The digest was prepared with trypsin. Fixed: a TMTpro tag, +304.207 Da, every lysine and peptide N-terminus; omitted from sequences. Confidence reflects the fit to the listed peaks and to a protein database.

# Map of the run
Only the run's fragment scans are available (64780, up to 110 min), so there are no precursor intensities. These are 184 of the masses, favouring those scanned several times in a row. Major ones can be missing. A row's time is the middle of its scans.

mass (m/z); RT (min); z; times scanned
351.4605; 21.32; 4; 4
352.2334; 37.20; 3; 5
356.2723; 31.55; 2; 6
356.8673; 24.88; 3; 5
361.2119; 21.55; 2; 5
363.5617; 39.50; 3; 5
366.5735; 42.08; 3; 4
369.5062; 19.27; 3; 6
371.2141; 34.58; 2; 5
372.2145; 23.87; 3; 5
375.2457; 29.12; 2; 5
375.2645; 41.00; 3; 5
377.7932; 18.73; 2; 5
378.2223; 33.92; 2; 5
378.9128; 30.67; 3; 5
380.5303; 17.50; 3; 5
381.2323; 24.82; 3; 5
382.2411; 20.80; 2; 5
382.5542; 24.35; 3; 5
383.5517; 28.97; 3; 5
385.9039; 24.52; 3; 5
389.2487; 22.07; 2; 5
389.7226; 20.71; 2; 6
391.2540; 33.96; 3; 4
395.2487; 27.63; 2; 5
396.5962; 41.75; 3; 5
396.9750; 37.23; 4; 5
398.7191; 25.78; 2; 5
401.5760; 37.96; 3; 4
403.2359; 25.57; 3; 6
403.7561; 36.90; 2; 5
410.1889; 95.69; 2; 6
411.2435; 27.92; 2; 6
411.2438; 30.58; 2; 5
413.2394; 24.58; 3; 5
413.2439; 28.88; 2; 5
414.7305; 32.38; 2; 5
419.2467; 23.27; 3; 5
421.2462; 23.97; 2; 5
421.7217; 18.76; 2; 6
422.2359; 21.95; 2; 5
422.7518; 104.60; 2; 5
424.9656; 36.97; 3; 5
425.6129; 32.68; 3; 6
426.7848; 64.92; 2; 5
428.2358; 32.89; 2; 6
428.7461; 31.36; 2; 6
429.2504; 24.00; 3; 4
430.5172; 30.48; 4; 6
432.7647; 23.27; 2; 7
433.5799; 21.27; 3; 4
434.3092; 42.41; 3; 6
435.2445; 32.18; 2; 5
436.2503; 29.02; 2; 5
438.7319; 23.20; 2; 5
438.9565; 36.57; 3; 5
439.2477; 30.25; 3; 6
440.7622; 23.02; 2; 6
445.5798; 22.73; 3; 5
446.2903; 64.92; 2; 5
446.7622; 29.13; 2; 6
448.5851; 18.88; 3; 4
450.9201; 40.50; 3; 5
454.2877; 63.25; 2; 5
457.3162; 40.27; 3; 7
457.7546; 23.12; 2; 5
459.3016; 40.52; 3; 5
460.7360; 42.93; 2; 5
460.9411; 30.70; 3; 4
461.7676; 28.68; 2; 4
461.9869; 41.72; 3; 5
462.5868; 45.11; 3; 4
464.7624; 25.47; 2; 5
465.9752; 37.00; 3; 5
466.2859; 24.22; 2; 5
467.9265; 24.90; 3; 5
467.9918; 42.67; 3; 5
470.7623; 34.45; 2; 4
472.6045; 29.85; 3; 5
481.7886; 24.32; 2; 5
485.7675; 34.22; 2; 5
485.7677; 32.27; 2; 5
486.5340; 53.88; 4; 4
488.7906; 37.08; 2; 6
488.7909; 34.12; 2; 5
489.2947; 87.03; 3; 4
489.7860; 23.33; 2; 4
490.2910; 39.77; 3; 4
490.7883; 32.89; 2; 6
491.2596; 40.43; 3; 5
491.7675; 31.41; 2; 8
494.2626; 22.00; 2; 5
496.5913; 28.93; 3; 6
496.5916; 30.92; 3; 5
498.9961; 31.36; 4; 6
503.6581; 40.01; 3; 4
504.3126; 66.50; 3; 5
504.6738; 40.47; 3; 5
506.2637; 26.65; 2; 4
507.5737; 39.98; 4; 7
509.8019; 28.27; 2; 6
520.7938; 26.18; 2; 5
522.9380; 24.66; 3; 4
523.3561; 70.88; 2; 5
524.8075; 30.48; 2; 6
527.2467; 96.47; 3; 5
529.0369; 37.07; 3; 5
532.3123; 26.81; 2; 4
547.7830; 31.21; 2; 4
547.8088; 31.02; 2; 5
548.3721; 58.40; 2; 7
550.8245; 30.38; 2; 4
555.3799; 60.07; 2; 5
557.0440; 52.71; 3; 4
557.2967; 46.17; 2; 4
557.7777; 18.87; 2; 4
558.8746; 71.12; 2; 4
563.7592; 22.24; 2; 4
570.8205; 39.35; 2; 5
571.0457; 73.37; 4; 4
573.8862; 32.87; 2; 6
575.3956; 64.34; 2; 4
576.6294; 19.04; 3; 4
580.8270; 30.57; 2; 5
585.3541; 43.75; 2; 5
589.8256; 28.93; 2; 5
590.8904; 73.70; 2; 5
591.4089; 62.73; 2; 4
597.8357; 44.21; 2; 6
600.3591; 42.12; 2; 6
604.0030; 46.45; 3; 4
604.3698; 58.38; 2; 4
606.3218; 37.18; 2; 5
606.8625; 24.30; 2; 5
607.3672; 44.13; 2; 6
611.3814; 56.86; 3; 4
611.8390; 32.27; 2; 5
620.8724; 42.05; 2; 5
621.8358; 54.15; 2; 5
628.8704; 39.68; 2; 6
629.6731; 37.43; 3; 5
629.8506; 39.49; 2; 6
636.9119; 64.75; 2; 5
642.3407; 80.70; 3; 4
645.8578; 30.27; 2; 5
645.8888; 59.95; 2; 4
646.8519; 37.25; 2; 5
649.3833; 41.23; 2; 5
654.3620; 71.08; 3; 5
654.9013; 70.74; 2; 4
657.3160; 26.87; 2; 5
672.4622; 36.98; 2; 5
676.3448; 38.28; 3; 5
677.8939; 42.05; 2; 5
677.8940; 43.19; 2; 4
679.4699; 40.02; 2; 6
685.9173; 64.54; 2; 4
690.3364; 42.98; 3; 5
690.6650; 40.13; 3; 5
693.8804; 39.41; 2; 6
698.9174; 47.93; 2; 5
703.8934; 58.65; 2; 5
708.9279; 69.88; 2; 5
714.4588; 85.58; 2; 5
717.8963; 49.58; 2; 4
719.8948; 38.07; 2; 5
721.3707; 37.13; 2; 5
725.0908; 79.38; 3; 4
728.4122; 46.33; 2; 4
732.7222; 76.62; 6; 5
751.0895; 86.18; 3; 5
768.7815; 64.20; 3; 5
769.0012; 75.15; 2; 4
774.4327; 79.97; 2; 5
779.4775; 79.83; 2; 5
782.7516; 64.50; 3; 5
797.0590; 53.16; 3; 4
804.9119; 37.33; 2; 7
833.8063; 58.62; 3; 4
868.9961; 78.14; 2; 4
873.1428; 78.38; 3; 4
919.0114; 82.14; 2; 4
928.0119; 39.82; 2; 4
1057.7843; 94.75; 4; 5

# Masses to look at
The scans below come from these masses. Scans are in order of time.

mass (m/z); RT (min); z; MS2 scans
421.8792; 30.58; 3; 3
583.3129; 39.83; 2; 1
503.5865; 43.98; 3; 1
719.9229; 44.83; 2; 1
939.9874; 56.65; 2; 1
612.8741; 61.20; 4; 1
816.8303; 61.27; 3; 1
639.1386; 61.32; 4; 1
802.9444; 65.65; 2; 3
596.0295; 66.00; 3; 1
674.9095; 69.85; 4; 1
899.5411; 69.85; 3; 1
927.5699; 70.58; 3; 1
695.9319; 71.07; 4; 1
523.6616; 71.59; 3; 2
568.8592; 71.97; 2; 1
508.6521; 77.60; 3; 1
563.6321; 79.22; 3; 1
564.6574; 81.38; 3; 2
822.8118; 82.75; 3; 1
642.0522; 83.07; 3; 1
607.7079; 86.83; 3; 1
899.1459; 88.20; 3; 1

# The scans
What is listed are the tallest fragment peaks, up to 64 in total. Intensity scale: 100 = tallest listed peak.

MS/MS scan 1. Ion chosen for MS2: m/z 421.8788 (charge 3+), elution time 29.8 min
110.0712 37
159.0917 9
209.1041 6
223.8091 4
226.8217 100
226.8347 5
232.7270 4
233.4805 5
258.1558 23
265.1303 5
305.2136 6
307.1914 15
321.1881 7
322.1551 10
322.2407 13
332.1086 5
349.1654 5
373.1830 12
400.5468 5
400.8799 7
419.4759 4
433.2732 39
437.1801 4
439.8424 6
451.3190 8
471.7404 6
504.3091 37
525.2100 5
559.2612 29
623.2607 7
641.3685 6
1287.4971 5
Top hit: QAHWN(+0.98)M(+15.99)R
Probability correct: 0.99
Other contenders: none in contention
Fragment annotation: H immonium at 110.0712; W immonium at 159.0917; y2-CH4SO at 258.1558; whole tag at 305.2136; b3^2 at 321.1881; y2 at 322.1551; y3-CH4SO at 373.1830; precursor-CH4SO^3 at 400.5468; precursor-CH4SO^3 13C at 400.8799; b1 at 433.2732; y3 at 437.1801; b5^2 at 471.7404; b2 at 504.3091; y4-CH4SO at 559.2612; y4 at 623.2607; b3 at 641.3685

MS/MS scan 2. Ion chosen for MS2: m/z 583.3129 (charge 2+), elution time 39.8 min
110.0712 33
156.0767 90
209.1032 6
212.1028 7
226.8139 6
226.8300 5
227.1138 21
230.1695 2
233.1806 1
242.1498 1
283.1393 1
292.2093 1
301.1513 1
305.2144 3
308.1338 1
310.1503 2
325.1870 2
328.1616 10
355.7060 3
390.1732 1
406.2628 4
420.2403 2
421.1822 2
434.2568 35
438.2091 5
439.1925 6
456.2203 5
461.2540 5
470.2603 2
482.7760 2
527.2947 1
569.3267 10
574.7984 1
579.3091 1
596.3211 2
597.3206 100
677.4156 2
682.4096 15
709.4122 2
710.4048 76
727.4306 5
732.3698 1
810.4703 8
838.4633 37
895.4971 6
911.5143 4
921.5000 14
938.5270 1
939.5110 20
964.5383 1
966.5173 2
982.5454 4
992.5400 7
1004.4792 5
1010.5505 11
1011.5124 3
Top hit: EYIQTAH
Probability correct: 0.99
Other contenders: none in contention
Fragment annotation: H immonium at 110.0712; y1 at 156.0767; y2-H2O at 209.1032; y2 at 227.1138; IQ internal at 242.1498; QTA-H2O internal at 283.1393; QTA internal at 301.1513; whole tag at 305.2144; y3-H2O at 310.1503; y3 at 328.1616; a1 at 406.2628; b1 at 434.2568; y4-H2O at 438.2091; y4-NH3 at 439.1925; y4 at 456.2203; a2 at 569.3267; precursor-NH3^2 at 574.7984; b2-H2O at 579.3091; b2 at 597.3206; a3 at 682.4096; b3 at 710.4048; y6 at 732.3698; a4 at 810.4703; b4 at 838.4633; a5 at 911.5143; b5-H2O at 921.5000; b5 at 939.5110; b6-H2O at 992.5400; b6 at 1010.5505

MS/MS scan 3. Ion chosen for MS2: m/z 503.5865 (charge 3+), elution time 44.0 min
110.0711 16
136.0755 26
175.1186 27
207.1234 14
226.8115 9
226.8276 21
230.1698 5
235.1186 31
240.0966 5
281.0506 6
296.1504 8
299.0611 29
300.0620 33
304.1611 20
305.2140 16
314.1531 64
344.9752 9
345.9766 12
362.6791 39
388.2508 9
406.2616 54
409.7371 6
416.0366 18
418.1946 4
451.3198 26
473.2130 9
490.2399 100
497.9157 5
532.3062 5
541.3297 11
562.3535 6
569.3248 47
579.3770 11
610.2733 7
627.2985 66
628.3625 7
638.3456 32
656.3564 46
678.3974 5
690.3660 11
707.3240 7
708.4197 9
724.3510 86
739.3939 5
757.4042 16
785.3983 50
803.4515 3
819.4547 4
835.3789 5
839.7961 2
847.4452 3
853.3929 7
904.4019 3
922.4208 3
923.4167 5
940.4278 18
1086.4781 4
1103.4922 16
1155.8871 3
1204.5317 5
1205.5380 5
Top hit: TYSEPHWER
Probability correct: 0.99
Other contenders: none in contention
Fragment annotation: H immonium at 110.0711; Y immonium at 136.0755; y1 at 175.1186; PH-CO internal at 207.1234; PH internal at 235.1186; y2 at 304.1611; whole tag at 305.2140; y4^2 at 314.1531; y5^2 at 362.6791; b1 at 406.2616; y6-H2O^2 at 418.1946; y3-NH3 at 473.2130; y3 at 490.2399; a2 at 541.3297; b2 at 569.3248; y4-NH3 at 610.2733; y4 at 627.2985; a3 at 628.3625; b3-H2O at 638.3456; b3 at 656.3564; y5-NH3 at 707.3240; y5 at 724.3510; a4 at 757.4042; b4 at 785.3983; y6-H2O at 835.3789; y6 at 853.3929; y7-H2O at 922.4208; y7 at 940.4278; y8 at 1103.4922

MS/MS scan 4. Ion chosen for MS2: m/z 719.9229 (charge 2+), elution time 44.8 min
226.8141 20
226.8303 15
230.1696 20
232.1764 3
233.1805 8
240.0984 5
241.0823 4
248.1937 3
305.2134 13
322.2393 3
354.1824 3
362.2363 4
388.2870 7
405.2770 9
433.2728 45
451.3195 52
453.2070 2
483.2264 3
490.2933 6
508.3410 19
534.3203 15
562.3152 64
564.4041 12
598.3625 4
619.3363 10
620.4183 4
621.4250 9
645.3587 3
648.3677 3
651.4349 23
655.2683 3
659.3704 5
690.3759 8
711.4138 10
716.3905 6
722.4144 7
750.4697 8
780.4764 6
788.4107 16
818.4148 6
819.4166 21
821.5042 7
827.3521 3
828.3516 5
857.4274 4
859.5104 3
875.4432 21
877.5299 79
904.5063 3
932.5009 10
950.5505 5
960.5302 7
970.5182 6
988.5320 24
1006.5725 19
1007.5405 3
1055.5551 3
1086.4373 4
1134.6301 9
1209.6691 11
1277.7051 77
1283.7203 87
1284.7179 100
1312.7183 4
Top hit: QEPESIK
Probability correct: 0.99
Other contenders: none in contention
Fragment annotation: whole tag at 305.2134; a1 at 405.2770; b1 at 433.2728; y1 at 451.3195; a2 at 534.3203; b2 at 562.3152; y2 at 564.4041; y3 at 651.4349; b3 at 659.3704; precursor-NH3^2 at 711.4138; y4 at 780.4764; b4 at 788.4107; b5-H2O at 857.4274; b5 at 875.4432; y5 at 877.5299; a6 at 960.5302; b6-H2O at 970.5182; b6 at 988.5320; y6 at 1006.5725

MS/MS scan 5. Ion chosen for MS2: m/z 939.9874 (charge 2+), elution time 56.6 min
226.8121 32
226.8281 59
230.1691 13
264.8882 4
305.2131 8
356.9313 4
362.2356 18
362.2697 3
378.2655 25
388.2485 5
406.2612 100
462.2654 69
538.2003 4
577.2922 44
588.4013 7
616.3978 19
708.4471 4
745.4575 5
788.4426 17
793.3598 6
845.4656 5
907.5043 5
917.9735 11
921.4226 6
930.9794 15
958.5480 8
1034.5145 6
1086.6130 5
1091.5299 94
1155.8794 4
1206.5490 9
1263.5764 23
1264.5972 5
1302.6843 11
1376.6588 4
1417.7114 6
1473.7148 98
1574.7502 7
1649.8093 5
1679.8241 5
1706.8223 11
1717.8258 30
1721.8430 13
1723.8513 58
Top hit: TPIGDGLQTDDSSIR
Probability correct: 0.99
Other contenders: none in contention
Fragment annotation: whole tag at 305.2131; a1 at 378.2655; b1 at 406.2612; y4 at 462.2654; y5 at 577.2922; a3 at 588.4013; b3 at 616.3978; b5 at 788.4426; y7 at 793.3598; b6 at 845.4656; y8 at 921.4226; precursor-H2O^2 at 930.9794; b7 at 958.5480; y9 at 1034.5145; b8 at 1086.6130; y10 at 1091.5299; y11 at 1206.5490; y12 at 1263.5764; b10 at 1302.6843; y13 at 1376.6588; b11 at 1417.7114; y14 at 1473.7148; b13-NH3 at 1574.7502

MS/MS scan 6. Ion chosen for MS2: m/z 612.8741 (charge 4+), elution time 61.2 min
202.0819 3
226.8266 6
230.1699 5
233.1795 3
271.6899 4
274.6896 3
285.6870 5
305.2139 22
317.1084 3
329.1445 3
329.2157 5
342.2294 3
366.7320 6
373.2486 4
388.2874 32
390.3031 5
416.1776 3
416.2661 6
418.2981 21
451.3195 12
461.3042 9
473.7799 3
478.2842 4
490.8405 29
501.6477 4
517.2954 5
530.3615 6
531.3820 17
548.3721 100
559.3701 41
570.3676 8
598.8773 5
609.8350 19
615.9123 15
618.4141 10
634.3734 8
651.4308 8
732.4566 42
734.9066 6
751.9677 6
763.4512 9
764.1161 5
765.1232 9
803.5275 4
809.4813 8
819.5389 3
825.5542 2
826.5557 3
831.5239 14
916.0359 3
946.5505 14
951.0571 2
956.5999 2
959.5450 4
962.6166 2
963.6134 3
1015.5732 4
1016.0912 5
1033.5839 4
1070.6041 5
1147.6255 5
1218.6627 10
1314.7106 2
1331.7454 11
Top hit: ILSGGVDSNALHKPK
Probability correct: 0.99
Other contenders: none in contention
Fragment annotation: SN internal at 202.0819; y2^2 at 274.6896; whole tag at 305.2139; DSN internal at 317.1084; GGVD internal at 329.1445; y4^3 at 373.2486; a1 at 390.3031; VDSN internal at 416.1776; b1 at 418.2981; y1 at 451.3195; y3^2 at 490.8405; y8^3 at 501.6477; y2-H2O at 530.3615; b2 at 531.3820; y2 at 548.3721; y4^2 at 559.3701; HK internal at 570.3676; y5^2 at 615.9123; b3 at 618.4141; b13^3 at 634.3734; y6^2 at 651.4308; b5 at 732.4566; b12^2 at 734.9066; y8^2 at 751.9677; a6 at 803.5275; y9^2 at 809.4813; b6 at 831.5239; y12^2 at 916.0359; b7 at 946.5505; b13^2 at 951.0571; y13^2 at 959.5450; b8-H2O at 1015.5732; y14^2 at 1016.0912; b8 at 1033.5839; b9 at 1147.6255; b10 at 1218.6627; b11-NH3 at 1314.7106; b11 at 1331.7454

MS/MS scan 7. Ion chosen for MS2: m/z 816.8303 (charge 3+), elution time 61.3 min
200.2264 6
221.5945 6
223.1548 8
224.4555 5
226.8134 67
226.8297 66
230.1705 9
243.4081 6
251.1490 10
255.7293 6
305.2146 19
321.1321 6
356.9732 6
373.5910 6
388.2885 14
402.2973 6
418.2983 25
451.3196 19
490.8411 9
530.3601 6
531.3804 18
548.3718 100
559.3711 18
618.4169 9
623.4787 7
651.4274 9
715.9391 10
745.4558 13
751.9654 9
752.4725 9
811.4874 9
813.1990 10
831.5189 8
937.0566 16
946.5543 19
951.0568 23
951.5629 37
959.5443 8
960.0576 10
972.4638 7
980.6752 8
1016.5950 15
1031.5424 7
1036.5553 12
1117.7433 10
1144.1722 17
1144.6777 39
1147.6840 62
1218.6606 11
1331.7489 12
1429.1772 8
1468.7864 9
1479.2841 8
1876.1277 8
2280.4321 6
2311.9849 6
Same neutral mass as scan 6, in a different charge state and at about the same time. The peaks in common include that scan's b13^2, y1, y2, y3^2, y4^2, y6^2, y8^2 and y13^2.
Top hit: ILSGGVDSNALHKPK
Probability correct: 0.99
Other contenders: none in contention
Fragment annotation: whole tag at 305.2146; b1 at 418.2983; y1 at 451.3196; y3^2 at 490.8411; y2-H2O at 530.3601; b2 at 531.3804; y2 at 548.3718; y4^2 at 559.3711; b3 at 618.4169; y6^2 at 651.4274; y8^2 at 751.9654; y8^2 13C at 752.4725; b6 at 831.5189; b7 at 946.5543; b13^2 at 951.0568; b13^2 13C at 951.5629; y13^2 at 959.5443; y3 at 980.6752; y4 at 1117.7433; b10 at 1218.6606; b11 at 1331.7489; b12 at 1468.7864

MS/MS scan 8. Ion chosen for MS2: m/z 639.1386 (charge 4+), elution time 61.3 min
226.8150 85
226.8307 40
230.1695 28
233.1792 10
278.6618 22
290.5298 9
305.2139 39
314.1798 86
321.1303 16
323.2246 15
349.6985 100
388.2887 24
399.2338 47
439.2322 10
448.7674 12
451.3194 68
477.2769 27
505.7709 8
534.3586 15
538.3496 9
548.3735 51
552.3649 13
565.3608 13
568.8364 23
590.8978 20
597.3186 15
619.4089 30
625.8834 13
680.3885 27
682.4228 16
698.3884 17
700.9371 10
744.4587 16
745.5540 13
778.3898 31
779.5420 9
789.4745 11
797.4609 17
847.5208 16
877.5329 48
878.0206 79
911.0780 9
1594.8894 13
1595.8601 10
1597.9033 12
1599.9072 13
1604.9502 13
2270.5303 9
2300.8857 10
Top hit: HNAAVVGLSYGISKPK
Probability correct: 0.99
Other contenders: none in contention
Fragment annotation: b2^2 at 278.6618; whole tag at 305.2139; b3^2 at 314.1798; b4^2 at 349.6985; b5^2 at 399.2338; b6^2 at 448.7674; y1 at 451.3194; b7^2 at 477.2769; y4^2 at 534.3586; y2 at 548.3735; y5^2 at 590.8978; y6^2 at 619.4089; b4 at 698.3884; y7^2 at 700.9371; y8^2 at 744.4587; b5 at 797.4609

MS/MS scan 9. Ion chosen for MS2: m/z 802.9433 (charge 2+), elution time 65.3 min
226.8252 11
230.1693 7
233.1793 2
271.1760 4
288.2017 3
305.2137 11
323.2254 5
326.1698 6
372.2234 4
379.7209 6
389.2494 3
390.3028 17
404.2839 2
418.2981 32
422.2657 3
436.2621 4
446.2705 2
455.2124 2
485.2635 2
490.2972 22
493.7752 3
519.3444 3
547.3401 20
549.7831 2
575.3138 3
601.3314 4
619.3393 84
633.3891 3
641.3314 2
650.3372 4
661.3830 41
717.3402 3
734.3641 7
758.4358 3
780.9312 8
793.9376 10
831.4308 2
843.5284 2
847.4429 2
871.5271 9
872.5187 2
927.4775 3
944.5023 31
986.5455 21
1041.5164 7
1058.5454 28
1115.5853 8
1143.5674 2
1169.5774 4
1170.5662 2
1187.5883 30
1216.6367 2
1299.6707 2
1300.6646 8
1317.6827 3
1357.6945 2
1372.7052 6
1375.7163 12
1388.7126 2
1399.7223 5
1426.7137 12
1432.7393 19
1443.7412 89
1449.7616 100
Top hit: IENPIDETTLR
Probability correct: 0.99
Other contenders: none in contention
Fragment annotation: y2-NH3 at 271.1760; y2 at 288.2017; whole tag at 305.2137; PID internal at 326.1698; y3-NH3 at 372.2234; y3 at 389.2494; a1 at 390.3028; b1 at 418.2981; PIDE internal at 455.2124; y4 at 490.2972; a2 at 519.3444; b2 at 547.3401; y5-H2O at 601.3314; y5 at 619.3393; a3 at 633.3891; b3 at 661.3830; y6-NH3 at 717.3402; y6 at 734.3641; b4 at 758.4358; precursor-H2O^2 at 793.9376; a5 at 843.5284; y7 at 847.4429; b5 at 871.5271; y8-NH3 at 927.4775; y8 at 944.5023; b6 at 986.5455; y9-NH3 at 1041.5164; y9 at 1058.5454; b7 at 1115.5853; y10-H2O at 1169.5774; y10-NH3 at 1170.5662; y10 at 1187.5883; b8 at 1216.6367; b9-H2O at 1299.6707; b9-NH3 at 1300.6646; b9 at 1317.6827

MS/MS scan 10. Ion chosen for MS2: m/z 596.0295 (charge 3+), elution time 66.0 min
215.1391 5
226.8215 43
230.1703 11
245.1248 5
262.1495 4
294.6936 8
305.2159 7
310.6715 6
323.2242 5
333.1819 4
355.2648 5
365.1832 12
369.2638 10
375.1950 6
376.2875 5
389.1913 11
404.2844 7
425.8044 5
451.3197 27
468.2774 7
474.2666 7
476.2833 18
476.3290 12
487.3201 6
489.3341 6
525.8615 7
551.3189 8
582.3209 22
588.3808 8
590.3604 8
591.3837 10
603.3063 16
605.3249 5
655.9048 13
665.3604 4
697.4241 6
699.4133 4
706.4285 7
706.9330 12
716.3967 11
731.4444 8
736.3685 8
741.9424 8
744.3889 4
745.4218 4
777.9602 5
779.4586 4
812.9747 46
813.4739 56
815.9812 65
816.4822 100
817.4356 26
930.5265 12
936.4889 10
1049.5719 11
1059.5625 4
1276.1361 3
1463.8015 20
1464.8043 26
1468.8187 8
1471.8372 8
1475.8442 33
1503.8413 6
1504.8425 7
Top hit: KITVMETLSR
Probability correct: 0.99
Other contenders: none in contention
Fragment annotation: y2-NH3 at 245.1248; y2 at 262.1495; whole tag at 305.2159; b1^2 at 369.2638; b2^2 at 425.8044; y4 at 476.2833; b3^2 at 476.3290; b4^2 at 525.8615; precursor-NH3^3 at 590.3604; b5^2 at 591.3837; y5 at 605.3249; b6^2 at 655.9048; b7-H2O^2 at 697.4241; b7^2 at 706.4285; b7^2 13C at 706.9330; y6 at 736.3685; y8 at 936.4889; y9 at 1049.5719
Another precursor seems to contribute: YNM(+15.99)ELTLEEAVR, charge 3, m/z 596.64; its peaks: y4 at 474.2666; b2 at 582.3209; y5 at 603.3063; y6 at 716.3967; y8 at 930.5265

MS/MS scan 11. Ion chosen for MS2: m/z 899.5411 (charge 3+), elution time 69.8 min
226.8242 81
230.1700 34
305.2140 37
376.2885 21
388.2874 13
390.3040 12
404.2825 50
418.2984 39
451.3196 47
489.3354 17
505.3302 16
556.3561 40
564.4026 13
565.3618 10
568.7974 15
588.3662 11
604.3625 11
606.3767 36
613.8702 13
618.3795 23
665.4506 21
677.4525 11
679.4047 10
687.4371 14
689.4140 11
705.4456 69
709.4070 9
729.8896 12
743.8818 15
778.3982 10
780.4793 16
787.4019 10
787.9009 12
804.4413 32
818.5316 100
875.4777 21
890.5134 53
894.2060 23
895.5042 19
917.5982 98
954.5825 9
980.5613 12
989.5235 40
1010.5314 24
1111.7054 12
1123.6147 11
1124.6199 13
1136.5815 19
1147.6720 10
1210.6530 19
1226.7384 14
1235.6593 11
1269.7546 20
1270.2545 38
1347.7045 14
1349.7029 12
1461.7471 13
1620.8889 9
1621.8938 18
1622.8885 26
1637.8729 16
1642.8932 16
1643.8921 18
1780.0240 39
Top hit: VTTVLVPSQLQDKNNK
Probability correct: 0.99
Other contenders: none in contention
Fragment annotation: whole tag at 305.2140; a1 at 376.2885; b1 at 404.2825; y1 at 451.3196; b2 at 505.3302; y4^2 at 556.3561; y2 at 565.3618; b3-H2O at 588.3662; b3 at 606.3767; y5^2 at 613.8702; a4 at 677.4525; y3 at 679.4047; b4-H2O at 687.4371; b4 at 705.4456; b5 at 818.5316; y10^2 at 890.5134; b6 at 917.5982; y4 at 1111.7054; y5 at 1226.7384; y10 at 1780.0240

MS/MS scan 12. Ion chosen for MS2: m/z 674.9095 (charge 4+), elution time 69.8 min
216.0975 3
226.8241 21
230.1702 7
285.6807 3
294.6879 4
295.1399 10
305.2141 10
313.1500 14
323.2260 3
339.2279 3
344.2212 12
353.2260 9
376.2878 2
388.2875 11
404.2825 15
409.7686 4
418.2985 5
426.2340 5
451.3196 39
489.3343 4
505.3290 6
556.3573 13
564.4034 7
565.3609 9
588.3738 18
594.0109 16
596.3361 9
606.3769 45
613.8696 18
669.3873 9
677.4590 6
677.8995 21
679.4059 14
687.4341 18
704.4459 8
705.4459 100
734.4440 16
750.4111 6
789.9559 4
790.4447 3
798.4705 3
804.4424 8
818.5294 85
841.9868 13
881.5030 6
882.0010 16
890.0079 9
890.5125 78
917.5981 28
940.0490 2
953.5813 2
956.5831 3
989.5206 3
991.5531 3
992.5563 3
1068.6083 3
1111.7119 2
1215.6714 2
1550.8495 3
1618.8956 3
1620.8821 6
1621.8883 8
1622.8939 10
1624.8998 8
The same neutral mass as scan 11, at another charge and at about the same time. Recurring here: scan 11's b6, y1, y2, y3, y4, y4^2, y5^2 and y10^2.
Top hit: VTTVLVPSQLQDKNNK
Probability correct: 0.99
Other contenders: none in contention
Fragment annotation: SQ internal at 216.0975; PSQ-H2O internal at 295.1399; whole tag at 305.2141; PSQ internal at 313.1500; a1 at 376.2878; b1 at 404.2825; PSQL internal at 426.2340; y1 at 451.3196; b2 at 505.3290; y4^2 at 556.3573; y2 at 565.3609; y10^3 at 594.0109; b3 at 606.3769; y5^2 at 613.8696; y6-NH3^2 at 669.3873; y6^2 at 677.8995; y3 at 679.4059; b4-H2O at 687.4341; b4 at 705.4459; y7^2 at 734.4440; y8-NH3^2 at 789.9559; y8^2 at 798.4705; b5 at 818.5294; y9^2 at 841.9868; y10-H2O^2 at 881.5030; y10-NH3^2 at 882.0010; y10^2 at 890.5125; b6 at 917.5981; y11^2 at 940.0490; y4 at 1111.7119

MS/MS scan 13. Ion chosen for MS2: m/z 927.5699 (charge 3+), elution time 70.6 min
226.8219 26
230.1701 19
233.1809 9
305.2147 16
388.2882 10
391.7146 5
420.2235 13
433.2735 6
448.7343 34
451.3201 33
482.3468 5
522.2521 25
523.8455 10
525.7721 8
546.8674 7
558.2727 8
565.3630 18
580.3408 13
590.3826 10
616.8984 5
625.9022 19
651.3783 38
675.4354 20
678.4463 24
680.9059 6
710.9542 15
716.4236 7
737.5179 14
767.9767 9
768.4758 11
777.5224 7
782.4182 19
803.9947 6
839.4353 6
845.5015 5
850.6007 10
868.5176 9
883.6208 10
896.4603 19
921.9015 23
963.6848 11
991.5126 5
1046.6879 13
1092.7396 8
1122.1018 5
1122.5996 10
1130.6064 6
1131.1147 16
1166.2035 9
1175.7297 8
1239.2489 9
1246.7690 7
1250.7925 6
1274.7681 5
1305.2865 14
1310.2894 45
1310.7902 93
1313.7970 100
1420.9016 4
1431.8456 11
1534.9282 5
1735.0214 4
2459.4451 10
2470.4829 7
Top hit: KLIESAVANAEYKK
Probability correct: 0.99
Other contenders: none in contention
Fragment annotation: whole tag at 305.2147; y1 at 451.3201; b3^2 at 482.3468; y3^2 at 523.8455; b4^2 at 546.8674; b5^2 at 590.3826; b6-H2O^2 at 616.8984; b6^2 at 625.9022; b7^2 at 675.4354; y6^2 at 680.9059; b8^2 at 710.9542; y7^2 at 716.4236; b1 at 737.5179; b9^2 at 767.9767; b9^2 13C at 768.4758; b2 at 850.6007; y2 at 883.6208; precursor-NH3^3 at 921.9015; b3 at 963.6848; y3 at 1046.6879; y4 at 1175.7297; y5 at 1246.7690; b6 at 1250.7925; b8 at 1420.9016; y7 at 1431.8456; b11 at 1735.0214
Another precursor seems to contribute: GAFAMGGM(+15.99)AAFIPSKDEEHNNQVLNK, charge 4, m/z 926.99; its peaks: b2 at 433.2735; y2 at 565.3630; b3 at 580.3408; b4 at 651.3783; y3 at 678.4463; b5 at 782.4182; b6 at 839.4353; b7 at 896.4603

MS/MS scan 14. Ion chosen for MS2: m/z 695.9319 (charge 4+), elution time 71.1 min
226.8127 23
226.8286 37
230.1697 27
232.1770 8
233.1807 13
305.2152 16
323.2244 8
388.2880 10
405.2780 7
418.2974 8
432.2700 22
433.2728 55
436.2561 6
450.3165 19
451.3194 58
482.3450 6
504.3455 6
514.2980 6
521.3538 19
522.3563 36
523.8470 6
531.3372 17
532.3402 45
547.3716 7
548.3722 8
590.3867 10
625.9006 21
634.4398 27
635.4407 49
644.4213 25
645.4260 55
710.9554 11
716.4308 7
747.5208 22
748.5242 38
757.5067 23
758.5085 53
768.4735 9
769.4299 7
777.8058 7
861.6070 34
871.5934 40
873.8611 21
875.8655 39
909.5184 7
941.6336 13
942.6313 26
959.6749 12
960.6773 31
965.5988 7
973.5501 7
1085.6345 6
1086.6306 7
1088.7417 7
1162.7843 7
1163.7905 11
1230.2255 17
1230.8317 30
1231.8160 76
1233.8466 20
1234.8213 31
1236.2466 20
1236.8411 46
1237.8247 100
The same neutral mass as scan 13, at another charge and at about the same time. Recurring here: that scan's b3^2, b5^2, b6^2, b8^2, y1, y3^2 and y7^2.
Top hit: KLIESAVANAEYKK
Probability correct: 0.90
Other contenders: none in contention
Fragment annotation: whole tag at 305.2152; y1 at 451.3194; b3^2 at 482.3450; y3^2 at 523.8470; b5^2 at 590.3867; b6^2 at 625.9006; b8^2 at 710.9554; y7^2 at 716.4308; y11^2 at 909.5184

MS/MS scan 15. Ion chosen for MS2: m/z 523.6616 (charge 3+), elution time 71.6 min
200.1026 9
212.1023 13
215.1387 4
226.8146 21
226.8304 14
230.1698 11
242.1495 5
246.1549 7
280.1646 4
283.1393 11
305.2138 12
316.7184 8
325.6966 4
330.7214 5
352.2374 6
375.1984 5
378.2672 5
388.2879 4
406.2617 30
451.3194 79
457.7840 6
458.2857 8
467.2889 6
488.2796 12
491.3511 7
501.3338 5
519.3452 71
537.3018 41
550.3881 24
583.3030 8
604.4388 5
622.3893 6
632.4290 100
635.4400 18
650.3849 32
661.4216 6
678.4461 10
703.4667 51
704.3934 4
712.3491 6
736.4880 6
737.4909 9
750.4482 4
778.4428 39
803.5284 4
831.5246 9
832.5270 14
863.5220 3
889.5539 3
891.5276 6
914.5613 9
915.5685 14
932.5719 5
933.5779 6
Top hit: TMLQIQVK
Probability correct: 0.99
Other contenders: none in contention
Fragment annotation: whole tag at 305.2138; a1 at 378.2672; b1 at 406.2617; y1 at 451.3194; b2 at 537.3018; y2 at 550.3881; a3 at 622.3893; b3 at 650.3849; y3-NH3 at 661.4216; y3 at 678.4461; a4 at 750.4482; b4 at 778.4428; b5 at 891.5276

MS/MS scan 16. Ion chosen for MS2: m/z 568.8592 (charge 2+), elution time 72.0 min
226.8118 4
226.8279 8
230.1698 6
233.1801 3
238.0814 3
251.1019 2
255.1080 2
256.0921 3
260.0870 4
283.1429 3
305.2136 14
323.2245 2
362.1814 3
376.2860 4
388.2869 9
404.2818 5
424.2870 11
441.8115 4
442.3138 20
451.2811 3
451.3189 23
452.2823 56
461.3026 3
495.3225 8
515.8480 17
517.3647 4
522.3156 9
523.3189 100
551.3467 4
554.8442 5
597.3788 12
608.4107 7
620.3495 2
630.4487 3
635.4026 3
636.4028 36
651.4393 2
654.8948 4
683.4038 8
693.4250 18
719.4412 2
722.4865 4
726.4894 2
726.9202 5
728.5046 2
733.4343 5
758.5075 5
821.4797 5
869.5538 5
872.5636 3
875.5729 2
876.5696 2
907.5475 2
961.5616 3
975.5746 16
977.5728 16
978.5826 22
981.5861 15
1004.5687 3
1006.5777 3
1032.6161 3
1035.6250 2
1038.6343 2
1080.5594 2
Top hit: VIIAGFGR
Probability correct: 0.55
Other contenders: none in contention
Fragment annotation: whole tag at 305.2136; y3-NH3 at 362.1814; a1 at 376.2860; b1 at 404.2818; b2 at 517.3647; y6 at 620.3495; b3 at 630.4487; y7 at 733.4343; b5 at 758.5075
Another precursor seems to contribute: FAIGQSGDYFKK, charge 4, m/z 569.08; its peaks: y1 at 451.3189; b2 at 523.3189; b3 at 636.4028; b4 at 693.4250; b5 at 821.4797; b8 at 1080.5594

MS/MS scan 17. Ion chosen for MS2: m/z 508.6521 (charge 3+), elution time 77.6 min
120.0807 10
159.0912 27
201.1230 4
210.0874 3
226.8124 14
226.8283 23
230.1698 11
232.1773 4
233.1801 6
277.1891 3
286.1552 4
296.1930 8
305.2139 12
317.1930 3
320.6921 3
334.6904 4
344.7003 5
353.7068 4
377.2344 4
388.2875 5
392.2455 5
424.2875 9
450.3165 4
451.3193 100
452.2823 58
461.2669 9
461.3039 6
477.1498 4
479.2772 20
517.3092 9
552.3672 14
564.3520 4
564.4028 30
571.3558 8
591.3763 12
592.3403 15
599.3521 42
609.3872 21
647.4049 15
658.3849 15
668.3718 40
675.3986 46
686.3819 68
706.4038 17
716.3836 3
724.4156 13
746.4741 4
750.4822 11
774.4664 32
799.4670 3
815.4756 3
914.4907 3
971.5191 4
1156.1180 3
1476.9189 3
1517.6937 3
Top hit: SSPVVWLK
Probability correct: 0.99
Other contenders: none in contention
Fragment annotation: W immonium at 159.0912; whole tag at 305.2139; b1 at 392.2455; y1 at 451.3193; b2-H2O at 461.2669; b2 at 479.2772; y2 at 564.4028; a4 at 647.4049; b4 at 675.3986; a5 at 746.4741; y3 at 750.4822; b5 at 774.4664
Another precursor seems to contribute: FFSIDGTK, charge 3, m/z 508.30; its peaks: y2 at 552.3672; b2 at 599.3521; y3 at 609.3872; b3 at 686.3819; y4 at 724.4156; b4 at 799.4670; b5 at 914.4907; b6 at 971.5191

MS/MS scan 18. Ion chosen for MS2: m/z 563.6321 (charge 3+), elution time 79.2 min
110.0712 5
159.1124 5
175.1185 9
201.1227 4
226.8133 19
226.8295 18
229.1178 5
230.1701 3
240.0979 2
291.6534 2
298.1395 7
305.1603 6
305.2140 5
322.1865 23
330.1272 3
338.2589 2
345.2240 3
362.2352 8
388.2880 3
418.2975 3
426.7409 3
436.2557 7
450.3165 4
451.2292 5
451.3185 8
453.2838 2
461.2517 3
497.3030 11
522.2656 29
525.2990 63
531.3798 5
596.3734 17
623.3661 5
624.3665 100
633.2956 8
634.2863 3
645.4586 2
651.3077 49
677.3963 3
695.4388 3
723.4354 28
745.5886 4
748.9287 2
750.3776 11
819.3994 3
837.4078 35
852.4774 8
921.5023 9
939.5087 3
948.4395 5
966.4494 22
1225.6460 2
Top hit: GYVVESVEAEFR
Probability correct: 0.99
Other contenders: none in contention
Fragment annotation: y1 at 175.1185; VE-CO internal at 201.1227; VE internal at 229.1178; y2-NH3 at 305.1603; whole tag at 305.2140; y2 at 322.1865; EAE internal at 330.1272; b1 at 362.2352; y3 at 451.2292; a2 at 497.3030; y4 at 522.2656; b2 at 525.2990; a3 at 596.3734; b3 at 624.3665; y5-H2O at 633.2956; y5-NH3 at 634.2863; y5 at 651.3077; a4 at 695.4388; b4 at 723.4354; y6 at 750.3776; y7-H2O at 819.3994; y7 at 837.4078; b5 at 852.4774; b6-H2O at 921.5023; b6 at 939.5087; y8-H2O at 948.4395; y8 at 966.4494

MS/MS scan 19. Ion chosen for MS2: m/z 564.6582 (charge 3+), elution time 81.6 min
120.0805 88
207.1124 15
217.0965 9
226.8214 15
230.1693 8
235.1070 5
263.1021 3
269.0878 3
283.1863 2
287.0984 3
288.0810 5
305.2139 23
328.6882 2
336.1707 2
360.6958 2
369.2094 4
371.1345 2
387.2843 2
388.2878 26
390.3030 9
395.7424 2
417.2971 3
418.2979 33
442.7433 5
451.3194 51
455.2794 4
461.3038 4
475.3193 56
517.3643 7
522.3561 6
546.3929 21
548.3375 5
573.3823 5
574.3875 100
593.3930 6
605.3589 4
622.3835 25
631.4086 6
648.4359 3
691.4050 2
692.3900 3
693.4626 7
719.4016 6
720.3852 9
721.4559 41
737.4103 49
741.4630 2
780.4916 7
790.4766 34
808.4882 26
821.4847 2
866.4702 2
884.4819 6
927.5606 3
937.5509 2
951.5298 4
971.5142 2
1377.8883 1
Top hit: IGVFSFN(+0.98)GNK
Probability correct: 0.99
Other contenders: none in contention
Fragment annotation: F immonium at 120.0805; FS-CO internal at 207.1124; FS-H2O internal at 217.0965; FS internal at 235.1070; FN(+0.98) internal at 263.1021; y2^2 at 283.1863; N(+0.98)GN internal at 287.0984; whole tag at 305.2139; y4-NH3^2 at 360.6958; y4^2 at 369.2094; a1 at 390.3030; b1 at 418.2979; y5^2 at 442.7433; y1 at 451.3194; b2 at 475.3193; a3 at 546.3929; y2-NH3 at 548.3375; b3 at 574.3875; y3-NH3 at 605.3589; y3 at 622.3835; a4 at 693.4626; y4-H2O at 719.4016; y4-NH3 at 720.3852; b4 at 721.4559; y4 at 737.4103; a5 at 780.4916; b5-H2O at 790.4766; b5 at 808.4882; y5 at 884.4819; b6-H2O at 937.5509; y6 at 971.5142

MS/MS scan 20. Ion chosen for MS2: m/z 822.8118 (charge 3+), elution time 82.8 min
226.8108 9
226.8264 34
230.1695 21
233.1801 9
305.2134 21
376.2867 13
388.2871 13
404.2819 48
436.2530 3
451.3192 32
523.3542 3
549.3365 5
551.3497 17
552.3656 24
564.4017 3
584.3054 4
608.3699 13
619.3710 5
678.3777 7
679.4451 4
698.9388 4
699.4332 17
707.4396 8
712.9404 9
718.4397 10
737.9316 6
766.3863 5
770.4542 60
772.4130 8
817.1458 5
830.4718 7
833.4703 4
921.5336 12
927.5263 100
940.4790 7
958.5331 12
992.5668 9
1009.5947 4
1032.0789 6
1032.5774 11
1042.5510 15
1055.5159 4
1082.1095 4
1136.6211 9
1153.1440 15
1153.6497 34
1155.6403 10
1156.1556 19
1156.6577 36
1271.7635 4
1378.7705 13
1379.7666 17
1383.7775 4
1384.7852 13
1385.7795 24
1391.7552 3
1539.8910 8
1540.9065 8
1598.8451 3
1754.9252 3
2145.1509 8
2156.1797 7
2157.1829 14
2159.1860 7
Top hit: VFGVDVAKDPMFTK
Probability correct: 0.99
Other contenders: none in contention
Fragment annotation: whole tag at 305.2134; a1 at 376.2867; b1 at 404.2819; y1 at 451.3192; a2 at 523.3542; b2 at 551.3497; y2 at 552.3656; b3 at 608.3699; AKD internal at 619.3710; a4 at 679.4451; y3 at 699.4332; b4 at 707.4396; b8^2 at 712.9404; DVAK internal at 718.4397; y7^2 at 737.9316; b9^2 at 770.4542; y4 at 830.4718; b6 at 921.5336; y5 at 927.5263; y12^2 at 958.5331; b7 at 992.5668; y13^2 at 1032.0789; y13^2 13C at 1032.5774; y6 at 1042.5510; b9 at 1539.8910; b9 13C at 1540.9065

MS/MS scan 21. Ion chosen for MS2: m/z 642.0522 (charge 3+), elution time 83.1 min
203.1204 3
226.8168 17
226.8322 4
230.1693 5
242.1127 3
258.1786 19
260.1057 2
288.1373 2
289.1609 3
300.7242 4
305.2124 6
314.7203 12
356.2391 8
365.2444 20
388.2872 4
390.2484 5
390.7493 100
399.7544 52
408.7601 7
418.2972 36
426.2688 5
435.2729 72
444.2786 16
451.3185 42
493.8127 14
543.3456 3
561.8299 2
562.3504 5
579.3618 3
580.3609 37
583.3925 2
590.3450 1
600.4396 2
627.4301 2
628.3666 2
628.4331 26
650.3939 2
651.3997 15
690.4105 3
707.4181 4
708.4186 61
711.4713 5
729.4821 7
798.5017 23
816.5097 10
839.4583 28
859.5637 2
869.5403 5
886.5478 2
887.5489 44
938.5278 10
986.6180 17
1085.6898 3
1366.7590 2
Top hit: LPLTSAVVMGAEK
Probability correct: 0.99
Other contenders: none in contention
Fragment annotation: MGA internal at 260.1057; VMG internal at 288.1373; whole tag at 305.2124; b1 at 418.2972; y1 at 451.3185; y2-H2O at 562.3504; y2 at 580.3609; a3 at 600.4396; b3 at 628.4331; y3 at 651.3997; y4-H2O at 690.4105; y4 at 708.4186; b4-H2O at 711.4713; b4 at 729.4821; b5-H2O at 798.5017; b5 at 816.5097; y5 at 839.4583; b6-H2O at 869.5403; b6 at 887.5489; y6 at 938.5278; b7 at 986.6180; b8 at 1085.6898

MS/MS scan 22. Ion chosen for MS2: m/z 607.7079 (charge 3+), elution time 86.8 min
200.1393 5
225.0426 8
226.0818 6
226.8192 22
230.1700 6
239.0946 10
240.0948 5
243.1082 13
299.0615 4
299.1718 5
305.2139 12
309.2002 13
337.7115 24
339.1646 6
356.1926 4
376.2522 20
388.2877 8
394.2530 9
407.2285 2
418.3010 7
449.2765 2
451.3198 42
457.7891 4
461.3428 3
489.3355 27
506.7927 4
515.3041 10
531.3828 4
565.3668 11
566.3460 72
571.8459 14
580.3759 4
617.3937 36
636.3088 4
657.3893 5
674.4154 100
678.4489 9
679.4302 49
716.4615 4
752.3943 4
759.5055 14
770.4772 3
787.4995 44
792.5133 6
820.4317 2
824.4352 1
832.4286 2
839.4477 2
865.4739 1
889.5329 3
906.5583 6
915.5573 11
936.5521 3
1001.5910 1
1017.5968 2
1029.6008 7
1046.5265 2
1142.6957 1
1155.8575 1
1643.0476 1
Top hit: ALQGLQNLLDK
Probability correct: 0.99
Other contenders: none in contention
Fragment annotation: QN internal at 243.1082; LQG internal at 299.1718; whole tag at 305.2139; LQN internal at 356.1926; b1 at 376.2522; y1 at 451.3198; a2 at 461.3428; b2 at 489.3355; y2 at 566.3460; b3 at 617.3937; b4-NH3 at 657.3893; b4 at 674.4154; y3 at 679.4302; a5 at 759.5055; b5-NH3 at 770.4772; b5 at 787.4995; y4 at 792.5133; y5-NH3 at 889.5329; y5 at 906.5583; b6 at 915.5573; y6-NH3 at 1017.5968; b7 at 1029.6008

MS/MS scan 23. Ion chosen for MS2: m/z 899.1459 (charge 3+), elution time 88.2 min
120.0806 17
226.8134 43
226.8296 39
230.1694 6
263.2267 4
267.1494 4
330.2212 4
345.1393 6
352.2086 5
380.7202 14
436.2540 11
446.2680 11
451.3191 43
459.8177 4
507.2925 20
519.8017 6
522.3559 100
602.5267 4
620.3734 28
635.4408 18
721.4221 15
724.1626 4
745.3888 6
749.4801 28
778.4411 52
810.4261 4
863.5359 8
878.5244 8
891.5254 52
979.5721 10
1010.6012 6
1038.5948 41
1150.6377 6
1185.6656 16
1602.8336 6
Top hit: MAITGIFFGSDTGNTENIAK
Probability correct: 0.99
Other contenders: none in contention
Fragment annotation: F immonium at 120.0806; NTE internal at 345.1393; b1 at 436.2540; y1 at 451.3191; b2 at 507.2925; y2 at 522.3559; b3 at 620.3734; y3 at 635.4408; b4 at 721.4221; y4 at 749.4801; b5 at 778.4411; a6 at 863.5359; y5 at 878.5244; b6 at 891.5254; y6 at 979.5721; a7 at 1010.6012; b7 at 1038.5948; y8 at 1150.6377; b8 at 1185.6656

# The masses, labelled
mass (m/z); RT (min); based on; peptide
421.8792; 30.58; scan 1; QAHWN(+0.98)M(+15.99)R
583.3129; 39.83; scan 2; EYIQTAH
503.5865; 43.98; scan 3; TYSEPHWER
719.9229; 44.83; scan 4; QEPESIK
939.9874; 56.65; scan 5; TPIGDGLQTDDSSIR
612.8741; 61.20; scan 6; ILSGGVDSNALHKPK
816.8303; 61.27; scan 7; ILSGGVDSNALHKPK
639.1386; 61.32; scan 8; HNAAVVGLSYGISKPK
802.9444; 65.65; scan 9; IENPIDETTLR
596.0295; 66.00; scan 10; KITVMETLSR
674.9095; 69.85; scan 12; VTTVLVPSQLQDKNNK
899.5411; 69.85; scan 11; VTTVLVPSQLQDKNNK
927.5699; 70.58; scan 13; KLIESAVANAEYKK
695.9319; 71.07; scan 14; KLIESAVANAEYKK
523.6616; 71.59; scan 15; TMLQIQVK
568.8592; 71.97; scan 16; VIIAGFGR (uncertain)
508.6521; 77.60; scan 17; SSPVVWLK
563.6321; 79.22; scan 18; GYVVESVEAEFR
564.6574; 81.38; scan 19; IGVFSFN(+0.98)GNK
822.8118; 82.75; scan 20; VFGVDVAKDPMFTK
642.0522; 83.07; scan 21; LPLTSAVVMGAEK
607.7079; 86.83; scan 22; ALQGLQNLLDK
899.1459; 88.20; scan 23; MAITGIFFGSDTGNTENIAK